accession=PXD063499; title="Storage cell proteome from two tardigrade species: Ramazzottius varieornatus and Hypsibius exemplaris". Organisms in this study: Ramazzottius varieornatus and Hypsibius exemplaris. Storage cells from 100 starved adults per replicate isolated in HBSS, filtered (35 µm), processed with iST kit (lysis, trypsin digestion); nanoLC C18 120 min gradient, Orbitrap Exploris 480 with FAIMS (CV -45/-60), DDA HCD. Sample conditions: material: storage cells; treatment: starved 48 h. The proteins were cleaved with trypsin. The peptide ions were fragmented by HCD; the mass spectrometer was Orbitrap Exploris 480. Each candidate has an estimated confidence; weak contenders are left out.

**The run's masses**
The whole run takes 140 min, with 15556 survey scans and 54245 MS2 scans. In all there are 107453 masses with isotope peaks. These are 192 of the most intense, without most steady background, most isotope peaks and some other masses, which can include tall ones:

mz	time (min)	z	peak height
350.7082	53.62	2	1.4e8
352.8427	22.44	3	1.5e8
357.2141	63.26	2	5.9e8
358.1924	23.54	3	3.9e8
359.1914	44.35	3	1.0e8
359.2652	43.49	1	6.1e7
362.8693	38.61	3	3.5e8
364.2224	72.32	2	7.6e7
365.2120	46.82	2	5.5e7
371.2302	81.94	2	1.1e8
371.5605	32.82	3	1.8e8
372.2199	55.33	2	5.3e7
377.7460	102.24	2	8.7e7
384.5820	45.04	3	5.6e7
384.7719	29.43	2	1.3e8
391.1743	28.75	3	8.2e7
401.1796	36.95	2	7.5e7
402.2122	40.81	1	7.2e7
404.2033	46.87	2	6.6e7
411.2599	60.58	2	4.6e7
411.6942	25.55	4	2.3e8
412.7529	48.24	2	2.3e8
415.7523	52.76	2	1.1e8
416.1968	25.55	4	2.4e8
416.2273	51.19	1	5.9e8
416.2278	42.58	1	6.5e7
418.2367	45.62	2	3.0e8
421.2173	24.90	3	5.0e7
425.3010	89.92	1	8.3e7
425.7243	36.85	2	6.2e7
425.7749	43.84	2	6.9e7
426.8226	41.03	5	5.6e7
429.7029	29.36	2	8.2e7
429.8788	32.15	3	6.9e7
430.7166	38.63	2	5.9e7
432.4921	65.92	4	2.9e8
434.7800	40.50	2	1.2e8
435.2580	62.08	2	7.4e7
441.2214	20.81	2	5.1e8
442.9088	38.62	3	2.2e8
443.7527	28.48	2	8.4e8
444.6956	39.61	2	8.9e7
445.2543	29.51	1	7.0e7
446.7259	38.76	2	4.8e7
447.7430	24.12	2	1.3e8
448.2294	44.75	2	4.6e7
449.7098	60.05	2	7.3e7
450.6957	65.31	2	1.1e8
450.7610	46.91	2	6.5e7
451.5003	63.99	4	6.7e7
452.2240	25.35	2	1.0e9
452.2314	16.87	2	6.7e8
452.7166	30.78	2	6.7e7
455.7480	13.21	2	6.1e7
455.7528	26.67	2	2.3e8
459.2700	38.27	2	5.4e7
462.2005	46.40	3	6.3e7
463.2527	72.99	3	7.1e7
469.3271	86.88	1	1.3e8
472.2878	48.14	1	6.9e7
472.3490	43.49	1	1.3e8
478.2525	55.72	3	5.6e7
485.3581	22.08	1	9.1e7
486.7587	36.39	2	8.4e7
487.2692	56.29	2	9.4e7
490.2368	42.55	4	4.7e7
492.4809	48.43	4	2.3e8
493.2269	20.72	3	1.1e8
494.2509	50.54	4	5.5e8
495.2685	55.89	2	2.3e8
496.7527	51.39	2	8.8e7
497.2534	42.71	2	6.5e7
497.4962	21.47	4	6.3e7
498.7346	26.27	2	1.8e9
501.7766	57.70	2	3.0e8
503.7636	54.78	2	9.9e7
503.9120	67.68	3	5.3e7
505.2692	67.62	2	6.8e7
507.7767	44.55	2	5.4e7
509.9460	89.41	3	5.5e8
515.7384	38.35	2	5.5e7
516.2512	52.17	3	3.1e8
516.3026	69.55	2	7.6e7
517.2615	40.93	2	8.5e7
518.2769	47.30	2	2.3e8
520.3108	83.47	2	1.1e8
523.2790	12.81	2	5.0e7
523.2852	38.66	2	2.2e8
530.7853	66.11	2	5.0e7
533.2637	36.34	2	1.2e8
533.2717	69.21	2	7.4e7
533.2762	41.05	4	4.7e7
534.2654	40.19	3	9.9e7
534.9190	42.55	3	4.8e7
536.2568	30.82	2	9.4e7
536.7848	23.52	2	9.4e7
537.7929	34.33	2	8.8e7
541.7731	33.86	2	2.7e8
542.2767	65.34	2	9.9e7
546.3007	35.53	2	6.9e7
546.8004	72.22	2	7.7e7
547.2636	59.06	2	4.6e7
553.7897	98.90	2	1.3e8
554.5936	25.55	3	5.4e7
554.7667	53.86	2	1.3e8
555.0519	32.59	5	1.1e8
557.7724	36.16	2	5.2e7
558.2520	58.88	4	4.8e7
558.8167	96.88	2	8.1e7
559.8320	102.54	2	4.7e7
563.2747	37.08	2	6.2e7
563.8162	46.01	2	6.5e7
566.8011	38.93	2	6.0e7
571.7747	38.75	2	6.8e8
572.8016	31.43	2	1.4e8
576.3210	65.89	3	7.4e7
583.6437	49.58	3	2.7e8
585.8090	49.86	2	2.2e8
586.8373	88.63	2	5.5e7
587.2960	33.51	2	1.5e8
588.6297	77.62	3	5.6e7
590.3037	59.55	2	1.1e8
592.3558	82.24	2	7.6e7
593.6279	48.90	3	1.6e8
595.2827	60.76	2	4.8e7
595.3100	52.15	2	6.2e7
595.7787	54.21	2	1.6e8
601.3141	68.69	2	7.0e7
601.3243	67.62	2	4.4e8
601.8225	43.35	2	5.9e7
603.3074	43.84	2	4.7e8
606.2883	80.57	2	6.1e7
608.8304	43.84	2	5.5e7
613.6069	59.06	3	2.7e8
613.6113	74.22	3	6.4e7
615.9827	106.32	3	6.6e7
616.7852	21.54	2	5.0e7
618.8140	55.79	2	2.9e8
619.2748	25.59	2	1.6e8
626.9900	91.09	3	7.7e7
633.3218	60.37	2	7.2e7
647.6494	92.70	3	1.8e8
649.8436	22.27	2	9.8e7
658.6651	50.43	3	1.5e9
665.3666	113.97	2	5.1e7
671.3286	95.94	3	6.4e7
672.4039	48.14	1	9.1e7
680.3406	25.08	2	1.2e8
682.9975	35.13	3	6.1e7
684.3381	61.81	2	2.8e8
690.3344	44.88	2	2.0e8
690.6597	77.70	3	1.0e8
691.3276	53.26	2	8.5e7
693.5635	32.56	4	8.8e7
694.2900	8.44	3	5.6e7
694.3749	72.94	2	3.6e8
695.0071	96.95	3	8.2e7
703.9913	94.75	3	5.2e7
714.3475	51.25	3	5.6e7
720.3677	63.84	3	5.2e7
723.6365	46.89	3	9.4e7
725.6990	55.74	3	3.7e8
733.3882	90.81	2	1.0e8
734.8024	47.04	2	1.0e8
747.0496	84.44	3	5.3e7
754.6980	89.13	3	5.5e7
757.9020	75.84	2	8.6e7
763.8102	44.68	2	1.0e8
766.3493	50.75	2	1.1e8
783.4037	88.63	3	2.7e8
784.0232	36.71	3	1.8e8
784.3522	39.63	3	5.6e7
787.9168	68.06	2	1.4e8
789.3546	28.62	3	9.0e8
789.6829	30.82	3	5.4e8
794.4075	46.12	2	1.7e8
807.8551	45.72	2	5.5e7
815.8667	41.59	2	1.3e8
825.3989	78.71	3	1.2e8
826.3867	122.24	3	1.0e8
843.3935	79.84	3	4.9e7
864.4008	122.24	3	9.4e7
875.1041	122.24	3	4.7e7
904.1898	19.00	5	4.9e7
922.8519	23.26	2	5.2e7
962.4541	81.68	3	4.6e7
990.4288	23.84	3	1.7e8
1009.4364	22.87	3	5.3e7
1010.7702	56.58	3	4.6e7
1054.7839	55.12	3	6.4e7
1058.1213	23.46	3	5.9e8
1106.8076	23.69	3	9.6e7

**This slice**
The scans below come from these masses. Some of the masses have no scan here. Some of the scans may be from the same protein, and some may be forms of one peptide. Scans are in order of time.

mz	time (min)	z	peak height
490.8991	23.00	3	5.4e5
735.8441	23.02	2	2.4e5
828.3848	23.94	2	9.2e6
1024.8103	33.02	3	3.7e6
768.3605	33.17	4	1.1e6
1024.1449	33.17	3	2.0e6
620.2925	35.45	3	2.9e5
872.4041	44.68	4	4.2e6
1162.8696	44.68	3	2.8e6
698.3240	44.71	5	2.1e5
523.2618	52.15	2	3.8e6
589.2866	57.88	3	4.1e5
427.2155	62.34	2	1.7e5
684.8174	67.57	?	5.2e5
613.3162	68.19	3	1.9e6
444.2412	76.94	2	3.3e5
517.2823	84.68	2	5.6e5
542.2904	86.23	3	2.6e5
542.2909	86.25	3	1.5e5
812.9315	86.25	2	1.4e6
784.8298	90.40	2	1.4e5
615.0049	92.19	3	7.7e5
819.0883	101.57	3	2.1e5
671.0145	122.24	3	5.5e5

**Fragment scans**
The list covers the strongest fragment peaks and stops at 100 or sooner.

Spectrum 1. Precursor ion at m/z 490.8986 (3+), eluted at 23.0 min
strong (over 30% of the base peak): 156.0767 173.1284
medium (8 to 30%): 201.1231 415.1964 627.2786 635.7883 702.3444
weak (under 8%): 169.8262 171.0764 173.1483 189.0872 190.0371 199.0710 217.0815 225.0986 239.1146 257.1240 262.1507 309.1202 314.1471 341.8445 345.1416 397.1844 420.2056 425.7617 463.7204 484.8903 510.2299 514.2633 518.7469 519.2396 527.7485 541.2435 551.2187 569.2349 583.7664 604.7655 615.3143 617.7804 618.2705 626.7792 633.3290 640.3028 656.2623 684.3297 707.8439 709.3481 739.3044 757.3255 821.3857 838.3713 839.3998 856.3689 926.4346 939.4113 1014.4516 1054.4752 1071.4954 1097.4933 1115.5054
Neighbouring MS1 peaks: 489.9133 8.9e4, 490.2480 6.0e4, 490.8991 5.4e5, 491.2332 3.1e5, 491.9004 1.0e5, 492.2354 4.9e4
Putative peptide: SLSEQSHSTVTGTH (99%)
Source protein: Uncharacterized protein (RvY_12537-1, A0A1D1VJW3)
Annotated peaks: 156.0767 -> y1, 257.1240 -> y2, 314.1471 -> y3, 415.1964 -> y4, 514.2633 -> y5, 615.3143 -> y6, 702.3444 -> y7, 839.3998 -> y8, 420.2056 -> y8²⁺, 926.4346 -> y9, 463.7204 -> y9²⁺, 527.7485 -> y10²⁺, 635.7883 -> y12²⁺, 201.1231 -> b2, 856.3689 -> b8, 239.1146 -> y2-H2O, 397.1844 -> y4-H2O, 684.3297 -> y7-H2O, 821.3857 -> y8-H2O, 518.7469 -> y10-H2O²⁺, 519.2396 -> y10-NH3²⁺, 583.7664 -> y11-NH3²⁺, 626.7792 -> y12-H2O²⁺, 627.2786 -> y12-NH3²⁺, 838.3713 -> b8-H2O, 939.4113 -> b9-H2O, 173.1284 -> a2, 484.8903 -> precursor-H2O³⁺, 171.0764 -> int(ST-H2O), 189.0872 -> int(ST), 199.0710 -> int(SE-H2O), 217.0815 -> int(SE), 225.0986 -> int(SH), 345.1416 -> int(SEQ)

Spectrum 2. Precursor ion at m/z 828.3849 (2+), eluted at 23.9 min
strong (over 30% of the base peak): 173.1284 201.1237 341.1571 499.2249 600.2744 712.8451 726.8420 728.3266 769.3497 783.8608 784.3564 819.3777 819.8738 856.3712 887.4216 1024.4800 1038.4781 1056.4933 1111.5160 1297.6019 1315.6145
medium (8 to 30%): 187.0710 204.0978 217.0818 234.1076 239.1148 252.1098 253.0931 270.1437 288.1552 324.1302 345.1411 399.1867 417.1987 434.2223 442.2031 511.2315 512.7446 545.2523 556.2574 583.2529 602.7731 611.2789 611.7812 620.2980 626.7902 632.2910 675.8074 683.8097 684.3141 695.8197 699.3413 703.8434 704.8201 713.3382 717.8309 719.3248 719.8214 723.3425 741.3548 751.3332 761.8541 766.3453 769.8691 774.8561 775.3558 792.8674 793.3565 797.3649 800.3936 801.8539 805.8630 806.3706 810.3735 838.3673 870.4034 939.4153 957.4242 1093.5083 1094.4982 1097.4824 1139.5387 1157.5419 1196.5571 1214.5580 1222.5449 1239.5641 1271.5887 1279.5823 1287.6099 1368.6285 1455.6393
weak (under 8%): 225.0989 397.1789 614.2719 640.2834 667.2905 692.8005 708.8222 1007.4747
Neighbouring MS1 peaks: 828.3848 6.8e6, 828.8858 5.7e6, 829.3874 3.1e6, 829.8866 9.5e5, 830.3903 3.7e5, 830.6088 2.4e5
Against scan 1, this peptide measures about 185.08 Da heavier. The peaks in common include that scan's b2 and b8. Shifted by that mass: scan 1's y1 to 341.1571 (y3 here), y2 to 442.2031 (y4 here), y3 to 499.2249 (y5 here), y4 to 600.2744 (y6 here), y5 to 699.3413 (y7 here).
Putative peptide: SLSEQSHSTVTGTHNA (99%)
Source protein: Uncharacterized protein (RvY_12537-1, A0A1D1VJW3)
Annotated peaks: 204.0978 -> y2, 341.1571 -> y3, 442.2031 -> y4, 499.2249 -> y5, 600.2744 -> y6, 699.3413 -> y7, 800.3936 -> y8, 887.4216 -> y9, 1024.4800 -> y10, 512.7446 -> y10²⁺, 1111.5160 -> y11, 556.2574 -> y11²⁺, 1239.5641 -> y12, 620.2980 -> y12²⁺, 1368.6285 -> y13, 1455.6393 -> y14, 728.3266 -> y14²⁺, 201.1237 -> b2, 288.1552 -> b3, 417.1987 -> b4, 545.2523 -> b5, 632.2910 -> b6, 769.3497 -> b7, 856.3712 -> b8, 957.4242 -> b9, 1056.4933 -> b10, 1157.5419 -> b11, 1214.5580 -> b12, 1315.6145 -> b13, 726.8420 -> b14²⁺, 783.8608 -> b15²⁺, 187.0710 -> y2-NH3, 324.1302 -> y3-NH3, 583.2529 -> y6-NH3, 870.4034 -> y9-NH3, 1093.5083 -> y11-H2O, 1094.4982 -> y11-NH3, 1222.5449 -> y12-NH3, 611.2789 -> y12-H2O²⁺, 611.7812 -> y12-NH3²⁺, 675.8074 -> y13-H2O²⁺, 719.3248 -> y14-H2O²⁺, 719.8214 -> y14-NH3²⁺, 270.1437 -> b3-H2O, 399.1867 -> b4-H2O, 614.2719 -> b6-H2O, 751.3332 -> b7-H2O, 838.3673 -> b8-H2O, 939.4153 -> b9-H2O, 1038.4781 -> b10-H2O, 1139.5387 -> b11-H2O, 1196.5571 -> b12-H2O, 1297.6019 -> b13-H2O, 717.8309 -> b14-H2O²⁺, 774.8561 -> b15-H2O²⁺, 775.3558 -> b15-NH3²⁺, 173.1284 -> a2, 741.3548 -> a7, 1287.6099 -> a13, 819.3777 -> precursor-H2O²⁺, 819.8738 -> precursor-NH3²⁺, 217.0818 -> int(SE), 225.0989 -> int(SH), 239.1148 -> int(TH), 252.1098 -> int(HN), 345.1411 -> int(SEQ), 784.3564 -> b15²⁺ M+1

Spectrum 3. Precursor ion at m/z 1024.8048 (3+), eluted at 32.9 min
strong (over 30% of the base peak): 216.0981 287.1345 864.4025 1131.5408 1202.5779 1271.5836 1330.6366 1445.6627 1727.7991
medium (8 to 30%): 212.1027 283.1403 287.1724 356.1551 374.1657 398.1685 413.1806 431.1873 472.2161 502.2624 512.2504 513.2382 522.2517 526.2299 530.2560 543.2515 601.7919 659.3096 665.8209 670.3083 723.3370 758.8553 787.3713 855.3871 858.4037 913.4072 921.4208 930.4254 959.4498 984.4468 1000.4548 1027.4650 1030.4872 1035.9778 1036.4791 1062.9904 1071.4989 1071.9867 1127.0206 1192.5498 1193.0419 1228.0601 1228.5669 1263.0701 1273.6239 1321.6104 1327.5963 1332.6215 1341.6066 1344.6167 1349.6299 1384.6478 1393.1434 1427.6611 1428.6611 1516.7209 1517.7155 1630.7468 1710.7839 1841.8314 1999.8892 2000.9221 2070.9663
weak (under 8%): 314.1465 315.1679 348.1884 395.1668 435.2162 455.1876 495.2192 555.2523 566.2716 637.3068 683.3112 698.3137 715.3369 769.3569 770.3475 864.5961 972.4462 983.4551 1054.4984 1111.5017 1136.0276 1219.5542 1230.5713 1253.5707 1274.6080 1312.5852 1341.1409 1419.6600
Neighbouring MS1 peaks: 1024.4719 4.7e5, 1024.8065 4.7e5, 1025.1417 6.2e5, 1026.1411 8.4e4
Putative peptide: SQASGVSANQAAGTNPNAN(+0.98)GAATATAQHSSGGSK as its M+1 isotope (90%)
Source protein: Uncharacterized protein (RvY_12537-1, A0A1D1VJW3)
Annotated peaks: 348.1884 -> y4, 435.2162 -> y5, 522.2517 -> y6, 659.3096 -> y7, 787.3713 -> y8, 858.4037 -> y9, 959.4498 -> y10, 1030.4872 -> y11, 1131.5408 -> y12, 566.2716 -> y12²⁺, 1202.5779 -> y13, 601.7919 -> y13²⁺, 1273.6239 -> y14, 637.3068 -> y14²⁺, 1330.6366 -> y15, 665.8209 -> y15²⁺, 1445.6627 -> y16, 723.3370 -> y16²⁺, 1516.7209 -> y17, 758.8553 -> y17²⁺, 1630.7468 -> y18, 1727.7991 -> y19, 864.4025 -> y19²⁺, 1841.8314 -> y20, 921.4208 -> y20²⁺, 1999.8892 -> y22, 1000.4548 -> y22²⁺, 2070.9663 -> y23, 1035.9778 -> y23²⁺, 1071.4989 -> y24²⁺, 1192.5498 -> y26²⁺, 1228.0601 -> y27²⁺, 1271.5836 -> y28²⁺, 1349.6299 -> y30²⁺, 1393.1434 -> y31²⁺, 1428.6611 -> y32²⁺, 216.0981 -> b2, 287.1345 -> b3, 374.1657 -> b4, 431.1873 -> b5, 530.2560 -> b6, 930.4254 -> b10, 1230.5713 -> b14, 1344.6167 -> b15, 1419.6600 -> b32²⁺, 769.3569 -> y8-H2O, 770.3475 -> y8-NH3, 1427.6611 -> y16-H2O, 1710.7839 -> y19-NH3, 855.3871 -> y19-H2O²⁺, 1027.4650 -> y23-NH3²⁺, 1062.9904 -> y24-NH3²⁺, 1127.0206 -> y25-NH3²⁺, 1219.5542 -> y27-NH3²⁺, 1263.0701 -> y28-NH3²⁺, 1312.5852 -> y29-NH3²⁺, 1384.6478 -> y31-NH3²⁺, 356.1551 -> b4-H2O, 413.1806 -> b5-H2O, 512.2504 -> b6-H2O, 513.2382 -> b6-NH3, 670.3083 -> b8-H2O, 913.4072 -> b10-NH3, 983.4551 -> b11-H2O, 984.4468 -> b11-NH3, 1054.4984 -> b12-H2O, 1111.5017 -> b13-H2O, 1327.5963 -> b15-NH3, 502.2624 -> a6, 212.1027 -> int(NP), 283.1403 -> int(PNA), 314.1465 -> int(ANQ), 315.1679 -> int(ASGV), 398.1685 -> int(PNAN(+0.98)), 455.1876 -> int(PNAN(+0.98)G), 526.2299 -> int(PNAN(+0.98)GA), 1036.4791 -> y23²⁺ M+1, 1193.0419 -> y26²⁺ M+1, 1228.5669 -> y27²⁺ M+1, 1517.7155 -> y17 M+1

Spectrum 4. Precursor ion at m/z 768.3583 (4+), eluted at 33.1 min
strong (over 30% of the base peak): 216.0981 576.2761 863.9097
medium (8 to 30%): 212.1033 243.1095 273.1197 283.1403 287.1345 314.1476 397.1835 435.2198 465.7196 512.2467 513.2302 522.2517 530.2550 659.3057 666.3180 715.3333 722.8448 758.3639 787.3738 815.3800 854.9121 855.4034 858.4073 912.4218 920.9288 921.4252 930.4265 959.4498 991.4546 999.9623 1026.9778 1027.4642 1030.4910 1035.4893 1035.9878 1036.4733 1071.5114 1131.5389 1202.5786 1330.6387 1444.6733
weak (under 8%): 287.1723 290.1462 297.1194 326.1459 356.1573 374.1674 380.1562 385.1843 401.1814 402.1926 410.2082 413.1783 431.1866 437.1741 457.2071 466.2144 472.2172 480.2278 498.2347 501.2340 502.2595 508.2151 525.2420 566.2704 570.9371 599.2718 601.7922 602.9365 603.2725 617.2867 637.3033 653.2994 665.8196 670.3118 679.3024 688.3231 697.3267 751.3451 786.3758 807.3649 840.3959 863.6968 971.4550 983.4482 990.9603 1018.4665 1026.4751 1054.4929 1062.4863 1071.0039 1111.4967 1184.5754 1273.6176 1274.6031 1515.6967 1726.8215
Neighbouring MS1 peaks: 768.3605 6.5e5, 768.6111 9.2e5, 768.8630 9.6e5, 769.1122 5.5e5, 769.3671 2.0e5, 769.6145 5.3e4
Putative peptide: SQASGVSANQAAGTNPNANGAATATAQHSSGGSK (99%)
Source protein: Uncharacterized protein (RvY_12537-1, A0A1D1VJW3)
Annotated peaks: 435.2198 -> y5, 522.2517 -> y6, 659.3057 -> y7, 787.3738 -> y8, 858.4073 -> y9, 959.4498 -> y10, 480.2278 -> y10²⁺, 1030.4910 -> y11, 1131.5389 -> y12, 566.2704 -> y12²⁺, 1202.5786 -> y13, 601.7922 -> y13²⁺, 1273.6176 -> y14, 637.3033 -> y14²⁺, 1330.6387 -> y15, 665.8196 -> y15²⁺, 1444.6733 -> y16, 722.8448 -> y16²⁺, 1515.6967 -> y17, 758.3639 -> y17²⁺, 815.3800 -> y18²⁺, 1726.8215 -> y19, 863.9097 -> y19²⁺, 576.2761 -> y19³⁺, 920.9288 -> y20²⁺, 971.4550 -> y21²⁺, 999.9623 -> y22²⁺, 1035.4893 -> y23²⁺, 1071.0039 -> y24²⁺, 216.0981 -> b2, 287.1345 -> b3, 374.1674 -> b4, 431.1866 -> b5, 530.2550 -> b6, 617.2867 -> b7, 688.3231 -> b8, 930.4265 -> b10, 385.1843 -> y8-H2O²⁺, 840.3959 -> y9-H2O, 1184.5754 -> y13-H2O, 854.9121 -> y19-H2O²⁺, 855.4034 -> y19-NH3²⁺, 990.9603 -> y22-H2O²⁺, 991.4546 -> y22-NH3²⁺, 1026.4751 -> y23-H2O²⁺, 1026.9778 -> y23-NH3²⁺, 1062.4863 -> y24-NH3²⁺, 356.1573 -> b4-H2O, 413.1783 -> b5-H2O, 512.2467 -> b6-H2O, 513.2302 -> b6-NH3, 599.2718 -> b7-H2O, 670.3118 -> b8-H2O, 912.4218 -> b10-H2O, 983.4482 -> b11-H2O, 1054.4929 -> b12-H2O, 1111.4967 -> b13-H2O, 502.2595 -> a6, 212.1033 -> int(NP), 243.1095 -> int(NQ), 273.1197 -> int(SAN), 283.1403 -> int(PNA), 314.1476 -> int(ANQ), 326.1459 -> int(NPN), 397.1835 -> int(NPNA), 525.2420 -> int(PNANGA), 666.3180 -> y15²⁺ M+1, 921.4252 -> y20²⁺ M+1, 1035.9878 -> y23²⁺ M+1, 1071.5114 -> y24²⁺ M+1

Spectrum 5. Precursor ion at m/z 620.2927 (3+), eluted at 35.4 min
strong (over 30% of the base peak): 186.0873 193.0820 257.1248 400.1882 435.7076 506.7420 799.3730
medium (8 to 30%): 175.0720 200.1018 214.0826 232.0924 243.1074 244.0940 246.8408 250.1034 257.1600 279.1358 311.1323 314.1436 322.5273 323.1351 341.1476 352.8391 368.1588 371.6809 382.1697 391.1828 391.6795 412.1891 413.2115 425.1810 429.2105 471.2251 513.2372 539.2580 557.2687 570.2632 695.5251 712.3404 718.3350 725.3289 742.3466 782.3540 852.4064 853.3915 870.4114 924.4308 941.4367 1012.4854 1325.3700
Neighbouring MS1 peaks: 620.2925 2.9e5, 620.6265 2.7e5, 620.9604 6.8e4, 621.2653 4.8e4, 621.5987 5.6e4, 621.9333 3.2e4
Putative peptide: QTQAQGQGAAAGQAGAGGVGSS (90%)
Source protein: Uncharacterized protein (RvY_14963-1, A0A1D1W1H0)
Annotated peaks: 193.0820 -> y2, 250.1034 -> y3, 429.2105 -> b4, 557.2687 -> b5, 742.3466 -> b7, 799.3730 -> b8, 870.4114 -> b9, 941.4367 -> b10, 1012.4854 -> b11, 175.0720 -> y2-H2O, 232.0924 -> y3-H2O, 341.1476 -> b3-NH3, 412.1891 -> b4-NH3, 539.2580 -> b5-H2O, 725.3289 -> b7-NH3, 782.3540 -> b8-NH3, 852.4064 -> b9-H2O, 853.3915 -> b9-NH3, 924.4308 -> b10-NH3, 186.0873 -> int(QG), 200.1018 -> int(QA), 243.1074 -> int(GQG), 257.1248 -> int(AQG), 314.1436 -> int(QGQ)

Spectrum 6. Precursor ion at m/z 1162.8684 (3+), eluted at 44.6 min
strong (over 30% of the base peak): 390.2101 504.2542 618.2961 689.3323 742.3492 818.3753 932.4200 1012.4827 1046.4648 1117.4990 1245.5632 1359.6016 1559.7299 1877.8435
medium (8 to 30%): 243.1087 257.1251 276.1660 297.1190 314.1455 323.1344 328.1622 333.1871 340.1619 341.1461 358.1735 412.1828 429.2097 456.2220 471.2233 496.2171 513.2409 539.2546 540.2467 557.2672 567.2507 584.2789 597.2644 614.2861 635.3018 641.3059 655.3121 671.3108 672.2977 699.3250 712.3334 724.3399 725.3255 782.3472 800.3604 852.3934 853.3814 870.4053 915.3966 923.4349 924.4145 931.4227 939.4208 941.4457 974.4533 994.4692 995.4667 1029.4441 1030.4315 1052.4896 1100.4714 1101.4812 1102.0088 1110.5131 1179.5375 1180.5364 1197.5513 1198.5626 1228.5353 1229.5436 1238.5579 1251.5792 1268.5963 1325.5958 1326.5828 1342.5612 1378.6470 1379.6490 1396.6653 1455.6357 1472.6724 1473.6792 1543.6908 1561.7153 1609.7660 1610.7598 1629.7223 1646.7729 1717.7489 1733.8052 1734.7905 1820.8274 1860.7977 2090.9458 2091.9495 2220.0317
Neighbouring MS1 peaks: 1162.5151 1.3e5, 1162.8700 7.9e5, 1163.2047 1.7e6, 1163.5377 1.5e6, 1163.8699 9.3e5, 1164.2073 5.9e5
Compared with scan 5, the neutral mass is about 1627.73 Da heavier. The peaks in common include that scan's b4, b5, b7, b9, b10 and b11. Moved by the same mass: scan 5's y2 to 1820.8274 (y18 here), y3 to 1877.8435 (y19 here).
Putative peptide: QTQAQGQGAAAGQAGAGGVGSSSSINQANNEANNGGTR (99%)
Source protein: Uncharacterized protein (RvY_14963-1, A0A1D1W1H0)
Annotated peaks: 276.1660 -> y2, 333.1871 -> y3, 390.2101 -> y4, 504.2542 -> y5, 618.2961 -> y6, 689.3323 -> y7, 818.3753 -> y8, 932.4200 -> y9, 1046.4648 -> y10, 1117.4990 -> y11, 1245.5632 -> y12, 1359.6016 -> y13, 1472.6724 -> y14, 1559.7299 -> y15, 1646.7729 -> y16, 1733.8052 -> y17, 1820.8274 -> y18, 1877.8435 -> y19, 939.4208 -> y19²⁺, 2090.9458 -> y22, 358.1735 -> b3, 429.2097 -> b4, 557.2672 -> b5, 614.2861 -> b6, 742.3492 -> b7, 870.4053 -> b9, 941.4457 -> b10, 1012.4827 -> b11, 1197.5513 -> b13, 1268.5963 -> b14, 1396.6653 -> b16, 1609.7660 -> b19, 672.2977 -> y7-NH3, 800.3604 -> y8-H2O, 915.3966 -> y9-NH3, 1029.4441 -> y10-NH3, 1100.4714 -> y11-NH3, 1228.5353 -> y12-NH3, 1342.5612 -> y13-NH3, 1629.7223 -> y16-NH3, 1860.7977 -> y19-NH3, 1101.4812 -> y24-NH3²⁺, 1229.5436 -> y27-NH3²⁺, 340.1619 -> b3-H2O, 341.1461 -> b3-NH3, 412.1828 -> b4-NH3, 539.2546 -> b5-H2O, 540.2467 -> b5-NH3, 597.2644 -> b6-NH3, 724.3399 -> b7-H2O, 725.3255 -> b7-NH3, 782.3472 -> b8-NH3, 852.3934 -> b9-H2O, 853.3814 -> b9-NH3, 923.4349 -> b10-H2O, 924.4145 -> b10-NH3, 994.4692 -> b11-H2O, 995.4667 -> b11-NH3, 1052.4896 -> b12-NH3, 1179.5375 -> b13-H2O, 1180.5364 -> b13-NH3, 1251.5792 -> b14-NH3, 1378.6470 -> b16-H2O, 1379.6490 -> b16-NH3, 243.1087 -> int(NQ), 257.1251 -> int(AQG), 314.1455 -> int(QGQ), 328.1622 -> int(QAQ), 1198.5626 -> b13 M+1, 1473.6792 -> y14 M+1, 1610.7598 -> b19 M+1, 2091.9495 -> y22 M+1

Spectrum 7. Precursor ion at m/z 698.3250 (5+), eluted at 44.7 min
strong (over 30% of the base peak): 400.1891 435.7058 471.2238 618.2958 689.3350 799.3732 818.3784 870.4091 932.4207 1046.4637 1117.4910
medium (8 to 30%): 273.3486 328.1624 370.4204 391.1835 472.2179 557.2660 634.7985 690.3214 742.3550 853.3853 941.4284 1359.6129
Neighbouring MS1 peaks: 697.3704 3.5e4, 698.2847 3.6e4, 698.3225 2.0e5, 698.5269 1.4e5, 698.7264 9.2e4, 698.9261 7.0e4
Putative peptide: QTQAQGQGAAAGQAGAGGVGSSSSINQANNEANNGGTR as its M+1 isotope (90%)
Source protein: Uncharacterized protein (RvY_14963-1, A0A1D1W1H0)
Annotated peaks: 618.2958 -> y6, 689.3350 -> y7, 818.3784 -> y8, 932.4207 -> y9, 1046.4637 -> y10, 1117.4910 -> y11, 1359.6129 -> y13, 557.2660 -> b5, 742.3550 -> b7, 799.3732 -> b8, 870.4091 -> b9, 853.3853 -> b9-NH3, 328.1624 -> int(QAQ)

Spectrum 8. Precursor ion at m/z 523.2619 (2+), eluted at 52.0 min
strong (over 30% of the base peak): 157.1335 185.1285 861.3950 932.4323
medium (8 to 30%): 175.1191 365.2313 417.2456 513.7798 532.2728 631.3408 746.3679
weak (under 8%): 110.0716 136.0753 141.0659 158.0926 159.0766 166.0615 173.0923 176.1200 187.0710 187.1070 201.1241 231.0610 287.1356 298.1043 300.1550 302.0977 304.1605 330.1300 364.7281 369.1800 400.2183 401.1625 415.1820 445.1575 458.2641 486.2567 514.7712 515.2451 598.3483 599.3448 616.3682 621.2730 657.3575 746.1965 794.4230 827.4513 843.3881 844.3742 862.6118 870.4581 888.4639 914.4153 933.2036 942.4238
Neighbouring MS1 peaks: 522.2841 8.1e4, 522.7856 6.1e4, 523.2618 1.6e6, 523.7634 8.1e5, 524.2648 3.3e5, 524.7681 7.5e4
Putative peptide: LADDVDLER (99%)
Source protein: vesicle-fusing ATPase (RvY_00236, A0A1D1UD02)
Annotated peaks: 175.1191 -> y1, 304.1605 -> y2, 417.2456 -> y3, 532.2728 -> y4, 631.3408 -> y5, 746.3679 -> y6, 861.3950 -> y7, 932.4323 -> y8, 185.1285 -> b2, 300.1550 -> b3, 415.1820 -> b4, 158.0926 -> y1-NH3, 287.1356 -> y2-NH3, 400.2183 -> y3-NH3, 515.2451 -> y4-NH3, 843.3881 -> y7-H2O, 844.3742 -> y7-NH3, 914.4153 -> y8-H2O, 157.1335 -> a2, 159.0766 -> int(AD-CO), 187.0710 -> int(AD), 231.0610 -> int(DD), 302.0977 -> int(ADD), 330.1300 -> int(DDV), 445.1575 -> int(DDVD), 176.1200 -> y1 M+1

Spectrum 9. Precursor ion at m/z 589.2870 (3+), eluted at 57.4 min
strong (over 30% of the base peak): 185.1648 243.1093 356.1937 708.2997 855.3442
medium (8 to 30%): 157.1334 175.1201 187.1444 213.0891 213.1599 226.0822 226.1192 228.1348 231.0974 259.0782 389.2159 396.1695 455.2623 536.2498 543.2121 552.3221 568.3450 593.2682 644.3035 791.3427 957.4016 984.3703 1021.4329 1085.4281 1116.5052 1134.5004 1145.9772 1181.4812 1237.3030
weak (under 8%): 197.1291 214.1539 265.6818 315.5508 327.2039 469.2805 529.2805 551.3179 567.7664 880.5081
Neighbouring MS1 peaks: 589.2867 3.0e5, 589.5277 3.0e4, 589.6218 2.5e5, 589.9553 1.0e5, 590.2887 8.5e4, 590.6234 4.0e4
Putative peptide: VINQILTEM(+15.99)DGM(+15.99)NQK (99%)
Source protein: vesicle-fusing ATPase (RvY_00236, A0A1D1UD02)
Annotated peaks: 389.2159 -> y3, 536.2498 -> y4, 593.2682 -> y5, 708.2997 -> y6, 855.3442 -> y7, 984.3703 -> y8, 1085.4281 -> y9, 543.2121 -> y9²⁺, 213.1599 -> b2, 327.2039 -> b3, 455.2623 -> b4, 568.3450 -> b5, 644.3035 -> y6-CH4SO, 1021.4329 -> y9-CH4SO, 1181.4812 -> y10-NH3, 551.3179 -> b5-NH3, 185.1648 -> a2, 213.0891 -> int(TE-H2O), 228.1348 -> int(IN), 231.0974 -> int(TE), 243.1093 -> int(NQ), 356.1937 -> int(INQ), 469.2805 -> int(INQI)

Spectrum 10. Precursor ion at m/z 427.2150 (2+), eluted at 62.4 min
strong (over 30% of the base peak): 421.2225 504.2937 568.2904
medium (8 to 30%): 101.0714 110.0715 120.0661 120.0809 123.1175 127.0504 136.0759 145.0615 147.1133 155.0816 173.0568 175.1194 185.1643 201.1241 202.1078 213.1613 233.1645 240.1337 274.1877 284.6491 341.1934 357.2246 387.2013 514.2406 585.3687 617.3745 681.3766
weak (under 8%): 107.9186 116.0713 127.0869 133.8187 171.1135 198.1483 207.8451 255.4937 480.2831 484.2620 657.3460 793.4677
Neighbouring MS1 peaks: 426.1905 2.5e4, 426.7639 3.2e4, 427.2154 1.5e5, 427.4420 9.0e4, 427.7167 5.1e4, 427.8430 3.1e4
Putative peptide: GDLFM(+15.99)VR (80%)
Source protein: vesicle-fusing ATPase (RvY_00236, A0A1D1UD02), if the peptide is right
Annotated peaks: 175.1194 -> y1, 274.1877 -> y2, 421.2225 -> y3, 568.2904 -> y4, 284.6491 -> y4²⁺, 681.3766 -> y5, 341.1934 -> y5²⁺, 173.0568 -> b2, 357.2246 -> y3-CH4SO, 504.2937 -> y4-CH4SO, 617.3745 -> y5-CH4SO, 145.0615 -> a2, 120.0809 -> F immonium

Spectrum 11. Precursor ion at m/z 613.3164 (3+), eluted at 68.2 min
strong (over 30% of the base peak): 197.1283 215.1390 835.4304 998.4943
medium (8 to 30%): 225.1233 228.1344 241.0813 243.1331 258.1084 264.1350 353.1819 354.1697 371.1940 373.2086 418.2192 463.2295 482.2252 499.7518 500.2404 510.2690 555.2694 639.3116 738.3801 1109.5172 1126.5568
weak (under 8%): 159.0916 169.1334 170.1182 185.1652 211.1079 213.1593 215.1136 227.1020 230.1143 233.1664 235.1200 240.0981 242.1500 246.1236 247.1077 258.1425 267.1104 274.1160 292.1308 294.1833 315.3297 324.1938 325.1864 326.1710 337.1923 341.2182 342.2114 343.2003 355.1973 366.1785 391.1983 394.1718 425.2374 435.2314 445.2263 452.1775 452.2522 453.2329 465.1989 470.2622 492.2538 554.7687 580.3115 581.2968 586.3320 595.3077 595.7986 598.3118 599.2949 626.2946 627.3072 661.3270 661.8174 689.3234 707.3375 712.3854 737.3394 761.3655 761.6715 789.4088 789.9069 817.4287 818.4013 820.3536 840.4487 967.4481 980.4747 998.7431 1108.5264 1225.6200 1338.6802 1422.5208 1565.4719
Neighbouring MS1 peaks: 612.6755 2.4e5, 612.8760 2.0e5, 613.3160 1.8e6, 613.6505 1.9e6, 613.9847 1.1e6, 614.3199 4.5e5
Putative peptide: ELQELVQYPVEHPEK (99%)
Source protein: vesicle-fusing ATPase (RvY_00236, A0A1D1UD02)
Annotated peaks: 373.2086 -> y3, 510.2690 -> y4, 639.3116 -> y5, 738.3801 -> y6, 835.4304 -> y7, 418.2192 -> y7²⁺, 998.4943 -> y8, 499.7518 -> y8²⁺, 1126.5568 -> y9, 1225.6200 -> y10, 243.1331 -> b2, 371.1940 -> b3, 500.2404 -> b4, 712.3854 -> b6, 840.4487 -> b7, 258.1425 -> y2-H2O, 355.1973 -> y3-H2O, 492.2538 -> y4-H2O, 817.4287 -> y7-H2O, 818.4013 -> y7-NH3, 980.4747 -> y8-H2O, 1109.5172 -> y9-NH3, 554.7687 -> y9-H2O²⁺, 555.2694 -> y9-NH3²⁺, 789.4088 -> y13-H2O²⁺, 225.1233 -> b2-H2O, 353.1819 -> b3-H2O, 354.1697 -> b3-NH3, 482.2252 -> b4-H2O, 595.3077 -> b5-H2O, 215.1390 -> a2, 343.2003 -> a3, 169.1334 -> int(PV-CO), 185.1652 -> int(LV-CO), 197.1283 -> int(PV), 213.1593 -> int(LV), 227.1020 -> int(PE), 228.1344 -> int(VQ), 230.1143 -> int(QE-CO), 235.1200 -> int(HP), 240.0981 -> int(QE-H2O), 242.1500 -> int(LQ), 258.1084 -> int(QE), 264.1350 -> int(QY-CO), 267.1104 -> int(EH), 292.1308 -> int(QY), 326.1710 -> int(PVE), 341.2182 -> int(LVQ), 366.1785 -> int(VEH), 391.1983 -> int(VQY), 463.2295 -> int(PVEH), 470.2622 -> int(QELV), 689.3234 -> int(PVEHPE)

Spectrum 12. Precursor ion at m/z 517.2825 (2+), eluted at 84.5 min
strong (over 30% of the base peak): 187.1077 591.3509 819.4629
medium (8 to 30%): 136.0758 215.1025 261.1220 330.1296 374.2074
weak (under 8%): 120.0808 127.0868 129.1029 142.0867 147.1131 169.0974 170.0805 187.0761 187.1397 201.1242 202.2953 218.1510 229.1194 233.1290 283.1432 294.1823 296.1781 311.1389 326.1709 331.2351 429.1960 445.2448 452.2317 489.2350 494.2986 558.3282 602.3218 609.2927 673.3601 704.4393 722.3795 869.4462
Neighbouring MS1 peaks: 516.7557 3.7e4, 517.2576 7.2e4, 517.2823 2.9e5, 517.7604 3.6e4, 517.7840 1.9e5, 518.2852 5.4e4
Putative peptide: DVDLPYLAK (99%)
Source protein: vesicle-fusing ATPase (RvY_00236, A0A1D1UD02)
Annotated peaks: 147.1131 -> y1, 218.1510 -> y2, 331.2351 -> y3, 494.2986 -> y4, 591.3509 -> y5, 296.1781 -> y5²⁺, 704.4393 -> y6, 819.4629 -> y7, 215.1025 -> b2, 330.1296 -> b3, 129.1029 -> y1-H2O, 201.1242 -> y2-NH3, 869.4462 -> b8-H2O, 187.1077 -> a2, 229.1194 -> int(DL), 326.1709 -> int(DLP), 445.2448 -> int(PYLA), 136.0758 -> Y immonium
Looks chimeric with: YPIDLAEELPHPR, 3+, precursor 517.27. Ions: 261.1220 -> b2, 374.2074 -> b3, 489.2350 -> b4, 602.3218 -> b5, 673.3601 -> b6

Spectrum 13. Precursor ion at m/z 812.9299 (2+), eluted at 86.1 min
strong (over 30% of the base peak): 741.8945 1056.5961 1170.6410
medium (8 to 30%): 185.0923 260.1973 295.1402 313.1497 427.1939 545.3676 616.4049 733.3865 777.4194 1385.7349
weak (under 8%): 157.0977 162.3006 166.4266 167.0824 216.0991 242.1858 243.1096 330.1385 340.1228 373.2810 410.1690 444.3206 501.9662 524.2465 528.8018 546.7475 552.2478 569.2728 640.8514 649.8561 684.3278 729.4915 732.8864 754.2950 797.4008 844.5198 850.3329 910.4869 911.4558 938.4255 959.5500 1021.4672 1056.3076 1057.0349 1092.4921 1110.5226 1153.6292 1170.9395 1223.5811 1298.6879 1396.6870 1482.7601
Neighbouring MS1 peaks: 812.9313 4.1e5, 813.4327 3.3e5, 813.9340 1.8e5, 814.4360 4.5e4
Putative peptide: AAPSQNPDDLATAILK (99%)
Source protein: vesicle-fusing ATPase (RvY_00236, A0A1D1UD02)
Annotated peaks: 260.1973 -> y2, 373.2810 -> y3, 444.3206 -> y4, 545.3676 -> y5, 616.4049 -> y6, 729.4915 -> y7, 844.5198 -> y8, 959.5500 -> y9, 1056.5961 -> y10, 528.8018 -> y10²⁺, 1170.6410 -> y11, 1298.6879 -> y12, 649.8561 -> y12²⁺, 1385.7349 -> y13, 741.8945 -> y14²⁺, 777.4194 -> y15²⁺, 569.2728 -> b6, 242.1858 -> y2-H2O, 1153.6292 -> y11-NH3, 640.8514 -> y12-H2O²⁺, 732.8864 -> y14-H2O²⁺, 733.3865 -> y14-NH3²⁺, 552.2478 -> b6-NH3, 157.0977 -> int(PS-CO), 167.0824 -> int(PS-H2O), 185.0923 -> int(PS), 216.0991 -> int(SQ), 243.1096 -> int(QN), 295.1402 -> int(PSQ-H2O), 313.1497 -> int(PSQ), 427.1939 -> int(PSQN), 524.2465 -> int(PSQNP)

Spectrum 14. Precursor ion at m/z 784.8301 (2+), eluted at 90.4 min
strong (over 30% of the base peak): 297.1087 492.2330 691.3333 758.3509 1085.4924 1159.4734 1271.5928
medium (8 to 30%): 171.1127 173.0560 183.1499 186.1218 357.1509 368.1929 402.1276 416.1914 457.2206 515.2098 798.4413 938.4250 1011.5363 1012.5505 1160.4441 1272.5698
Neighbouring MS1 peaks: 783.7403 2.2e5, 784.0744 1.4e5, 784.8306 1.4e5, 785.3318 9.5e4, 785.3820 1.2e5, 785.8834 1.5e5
Putative peptide: GPNFQDVNDGDLYD (85%)
Source protein: vesicle-fusing ATPase (RvY_00236, A0A1D1UD02)
Annotated peaks: 297.1087 -> y2, 416.1914 -> b4, 758.3509 -> b7, 1159.4734 -> b11, 1272.5698 -> b12, 402.1276 -> int(NDGD)
Looks chimeric with: GLQSVFNNFASEEK, 2+, precursor 785.38. Ions: 171.1127 -> b2, 492.2330 -> y4, 938.4250 -> y8, 1085.4924 -> y9, 1271.5928 -> y11

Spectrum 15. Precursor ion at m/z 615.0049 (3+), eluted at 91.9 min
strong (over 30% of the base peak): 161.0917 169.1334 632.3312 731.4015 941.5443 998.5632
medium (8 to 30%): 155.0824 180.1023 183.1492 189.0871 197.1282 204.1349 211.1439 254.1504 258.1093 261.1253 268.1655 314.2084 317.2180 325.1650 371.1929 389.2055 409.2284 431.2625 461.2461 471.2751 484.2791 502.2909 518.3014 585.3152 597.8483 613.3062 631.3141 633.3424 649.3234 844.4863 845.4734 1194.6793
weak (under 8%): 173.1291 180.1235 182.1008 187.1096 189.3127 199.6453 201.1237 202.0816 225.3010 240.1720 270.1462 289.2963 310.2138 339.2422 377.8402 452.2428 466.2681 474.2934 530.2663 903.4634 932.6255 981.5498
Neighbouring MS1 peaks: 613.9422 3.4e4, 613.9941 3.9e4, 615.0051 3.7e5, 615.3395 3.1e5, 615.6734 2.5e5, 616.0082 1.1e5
Putative peptide: TSSLLM(+15.99)PVGPLVNSNLGK (99%)
Source protein: Uncharacterized protein (RvY_12537-1, A0A1D1VJW3)
Annotated peaks: 204.1349 -> y2, 317.2180 -> y3, 431.2625 -> y4, 518.3014 -> y5, 632.3312 -> y6, 731.4015 -> y7, 844.4863 -> y8, 941.5443 -> y9, 471.2751 -> y9²⁺, 998.5632 -> y10, 1194.6793 -> y12, 597.8483 -> y12²⁺, 189.0871 -> b2, 389.2055 -> b4, 502.2909 -> b5, 649.3234 -> b6, 187.1096 -> y2-NH3, 981.5498 -> y10-NH3, 258.1093 -> b3-H2O, 371.1929 -> b4-H2O, 484.2791 -> b5-H2O, 631.3141 -> b6-H2O, 161.0917 -> a2, 474.2934 -> a5, 155.0824 -> int(GP), 169.1334 -> int(PV-CO), 173.1291 -> int(SL-CO), 183.1492 -> int(PL-CO), 197.1282 -> int(PV), 201.1237 -> int(SL), 202.0816 -> int(NS), 211.1439 -> int(PL), 254.1504 -> int(PVG), 261.1253 -> int(LM(+15.99)), 268.1655 -> int(GPL), 310.2138 -> int(PLV), 314.2084 -> int(SLL), 461.2461 -> int(SLLM(+15.99))

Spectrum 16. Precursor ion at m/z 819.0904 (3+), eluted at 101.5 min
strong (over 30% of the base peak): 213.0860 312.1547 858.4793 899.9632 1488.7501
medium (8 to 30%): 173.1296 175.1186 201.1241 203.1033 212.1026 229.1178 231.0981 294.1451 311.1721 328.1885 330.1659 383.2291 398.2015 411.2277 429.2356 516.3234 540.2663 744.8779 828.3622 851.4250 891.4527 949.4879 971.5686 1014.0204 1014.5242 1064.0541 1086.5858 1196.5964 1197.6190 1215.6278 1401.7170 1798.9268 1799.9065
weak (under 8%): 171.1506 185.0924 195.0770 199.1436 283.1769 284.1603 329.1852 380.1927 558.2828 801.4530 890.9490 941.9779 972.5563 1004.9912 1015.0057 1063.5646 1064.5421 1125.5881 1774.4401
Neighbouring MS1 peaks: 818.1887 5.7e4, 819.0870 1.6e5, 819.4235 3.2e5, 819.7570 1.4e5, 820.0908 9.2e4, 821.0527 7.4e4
Putative peptide: ETVVEVPNVSWEDIGGLDNVKR (99%)
Source protein: vesicle-fusing ATPase (RvY_00236, A0A1D1UD02)
Annotated peaks: 175.1186 -> y1, 516.3234 -> y4, 801.4530 -> y7, 858.4793 -> y8, 971.5686 -> y9, 1086.5858 -> y10, 1215.6278 -> y11, 1401.7170 -> y12, 1488.7501 -> y13, 744.8779 -> y13²⁺, 851.4250 -> y15²⁺, 1798.9268 -> y16, 899.9632 -> y16²⁺, 949.4879 -> y17²⁺, 1014.0204 -> y18²⁺, 1063.5646 -> y19²⁺, 231.0981 -> b2, 330.1659 -> b3, 429.2356 -> b4, 558.2828 -> b5, 1197.6190 -> y11-H2O, 890.9490 -> y16-H2O²⁺, 891.4527 -> y16-NH3²⁺, 1004.9912 -> y18-H2O²⁺, 213.0860 -> b2-H2O, 312.1547 -> b3-H2O, 411.2277 -> b4-H2O, 540.2663 -> b5-H2O, 203.1033 -> a2, 171.1506 -> int(VV-CO), 173.1296 -> int(TV-CO), 199.1436 -> int(VV), 201.1241 -> int(TV), 212.1026 -> int(PN), 229.1178 -> int(VE), 311.1721 -> int(VPN), 328.1885 -> int(VVE), 398.2015 -> int(PNVS), 1014.5242 -> y18²⁺ M+1

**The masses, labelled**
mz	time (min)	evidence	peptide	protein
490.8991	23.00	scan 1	SLSEQSHSTVTGTH	Uncharacterized protein (A0A1D1VJW3)
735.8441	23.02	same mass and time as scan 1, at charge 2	SLSEQSHSTVTGTH	Uncharacterized protein (A0A1D1VJW3)
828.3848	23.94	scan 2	SLSEQSHSTVTGTHNA	Uncharacterized protein (A0A1D1VJW3)
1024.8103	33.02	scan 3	SQASGVSANQAAGTNPNAN(+0.98)GAATATAQHSSGGSK as its M+1 isotope	Uncharacterized protein (A0A1D1VJW3)
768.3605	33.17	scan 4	SQASGVSANQAAGTNPNANGAATATAQHSSGGSK	Uncharacterized protein (A0A1D1VJW3)
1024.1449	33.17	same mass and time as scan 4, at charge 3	SQASGVSANQAAGTNPNANGAATATAQHSSGGSK	Uncharacterized protein (A0A1D1VJW3)
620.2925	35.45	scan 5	QTQAQGQGAAAGQAGAGGVGSS	Uncharacterized protein (A0A1D1W1H0)
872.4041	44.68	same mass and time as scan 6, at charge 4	QTQAQGQGAAAGQAGAGGVGSSSSINQANNEANNGGTR	Uncharacterized protein (A0A1D1W1H0)
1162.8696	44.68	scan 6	QTQAQGQGAAAGQAGAGGVGSSSSINQANNEANNGGTR	Uncharacterized protein (A0A1D1W1H0)
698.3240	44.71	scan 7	QTQAQGQGAAAGQAGAGGVGSSSSINQANNEANNGGTR as its M+1 isotope	Uncharacterized protein (A0A1D1W1H0)
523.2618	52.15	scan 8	LADDVDLER	vesicle-fusing ATPase (A0A1D1UD02)
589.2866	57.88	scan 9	VINQILTEM(+15.99)DGM(+15.99)NQK	vesicle-fusing ATPase (A0A1D1UD02)
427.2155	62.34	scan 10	GDLFM(+15.99)VR (uncertain)	vesicle-fusing ATPase (A0A1D1UD02), if the peptide is right
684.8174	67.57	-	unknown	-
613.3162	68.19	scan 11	ELQELVQYPVEHPEK	vesicle-fusing ATPase (A0A1D1UD02)
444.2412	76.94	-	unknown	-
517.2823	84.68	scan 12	DVDLPYLAK	vesicle-fusing ATPase (A0A1D1UD02)
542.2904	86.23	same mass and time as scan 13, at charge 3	AAPSQNPDDLATAILK	vesicle-fusing ATPase (A0A1D1UD02)
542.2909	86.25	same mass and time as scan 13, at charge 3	AAPSQNPDDLATAILK	vesicle-fusing ATPase (A0A1D1UD02)
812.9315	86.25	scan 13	AAPSQNPDDLATAILK	vesicle-fusing ATPase (A0A1D1UD02)
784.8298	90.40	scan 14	GPNFQDVNDGDLYD	vesicle-fusing ATPase (A0A1D1UD02)
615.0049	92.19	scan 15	TSSLLM(+15.99)PVGPLVNSNLGK	Uncharacterized protein (A0A1D1VJW3)
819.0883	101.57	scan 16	ETVVEVPNVSWEDIGGLDNVKR	vesicle-fusing ATPase (A0A1D1UD02)
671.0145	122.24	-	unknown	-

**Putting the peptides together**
- Scans 1, 2, 3, 4 and 15: 4 peptides of Uncharacterized protein (RvY_12537-1, A0A1D1VJW3). These scans cover residues 149-166 and 277-326 of its 326 residues.
- Scans 5, 6 and 7: 2 peptides of Uncharacterized protein (RvY_14963-1, A0A1D1W1H0). These scans cover residues 43-80 of its 311 residues.
- Scans 8, 9, 11, 12, 13, 14 and 16: 7 peptides of vesicle-fusing ATPase (RvY_00236, A0A1D1UD02). These scans cover residues 13-28, 400-408, 476-512, 610-624, 679-687 and 805-818 of its 818 residues. Scan 10 may belong here too.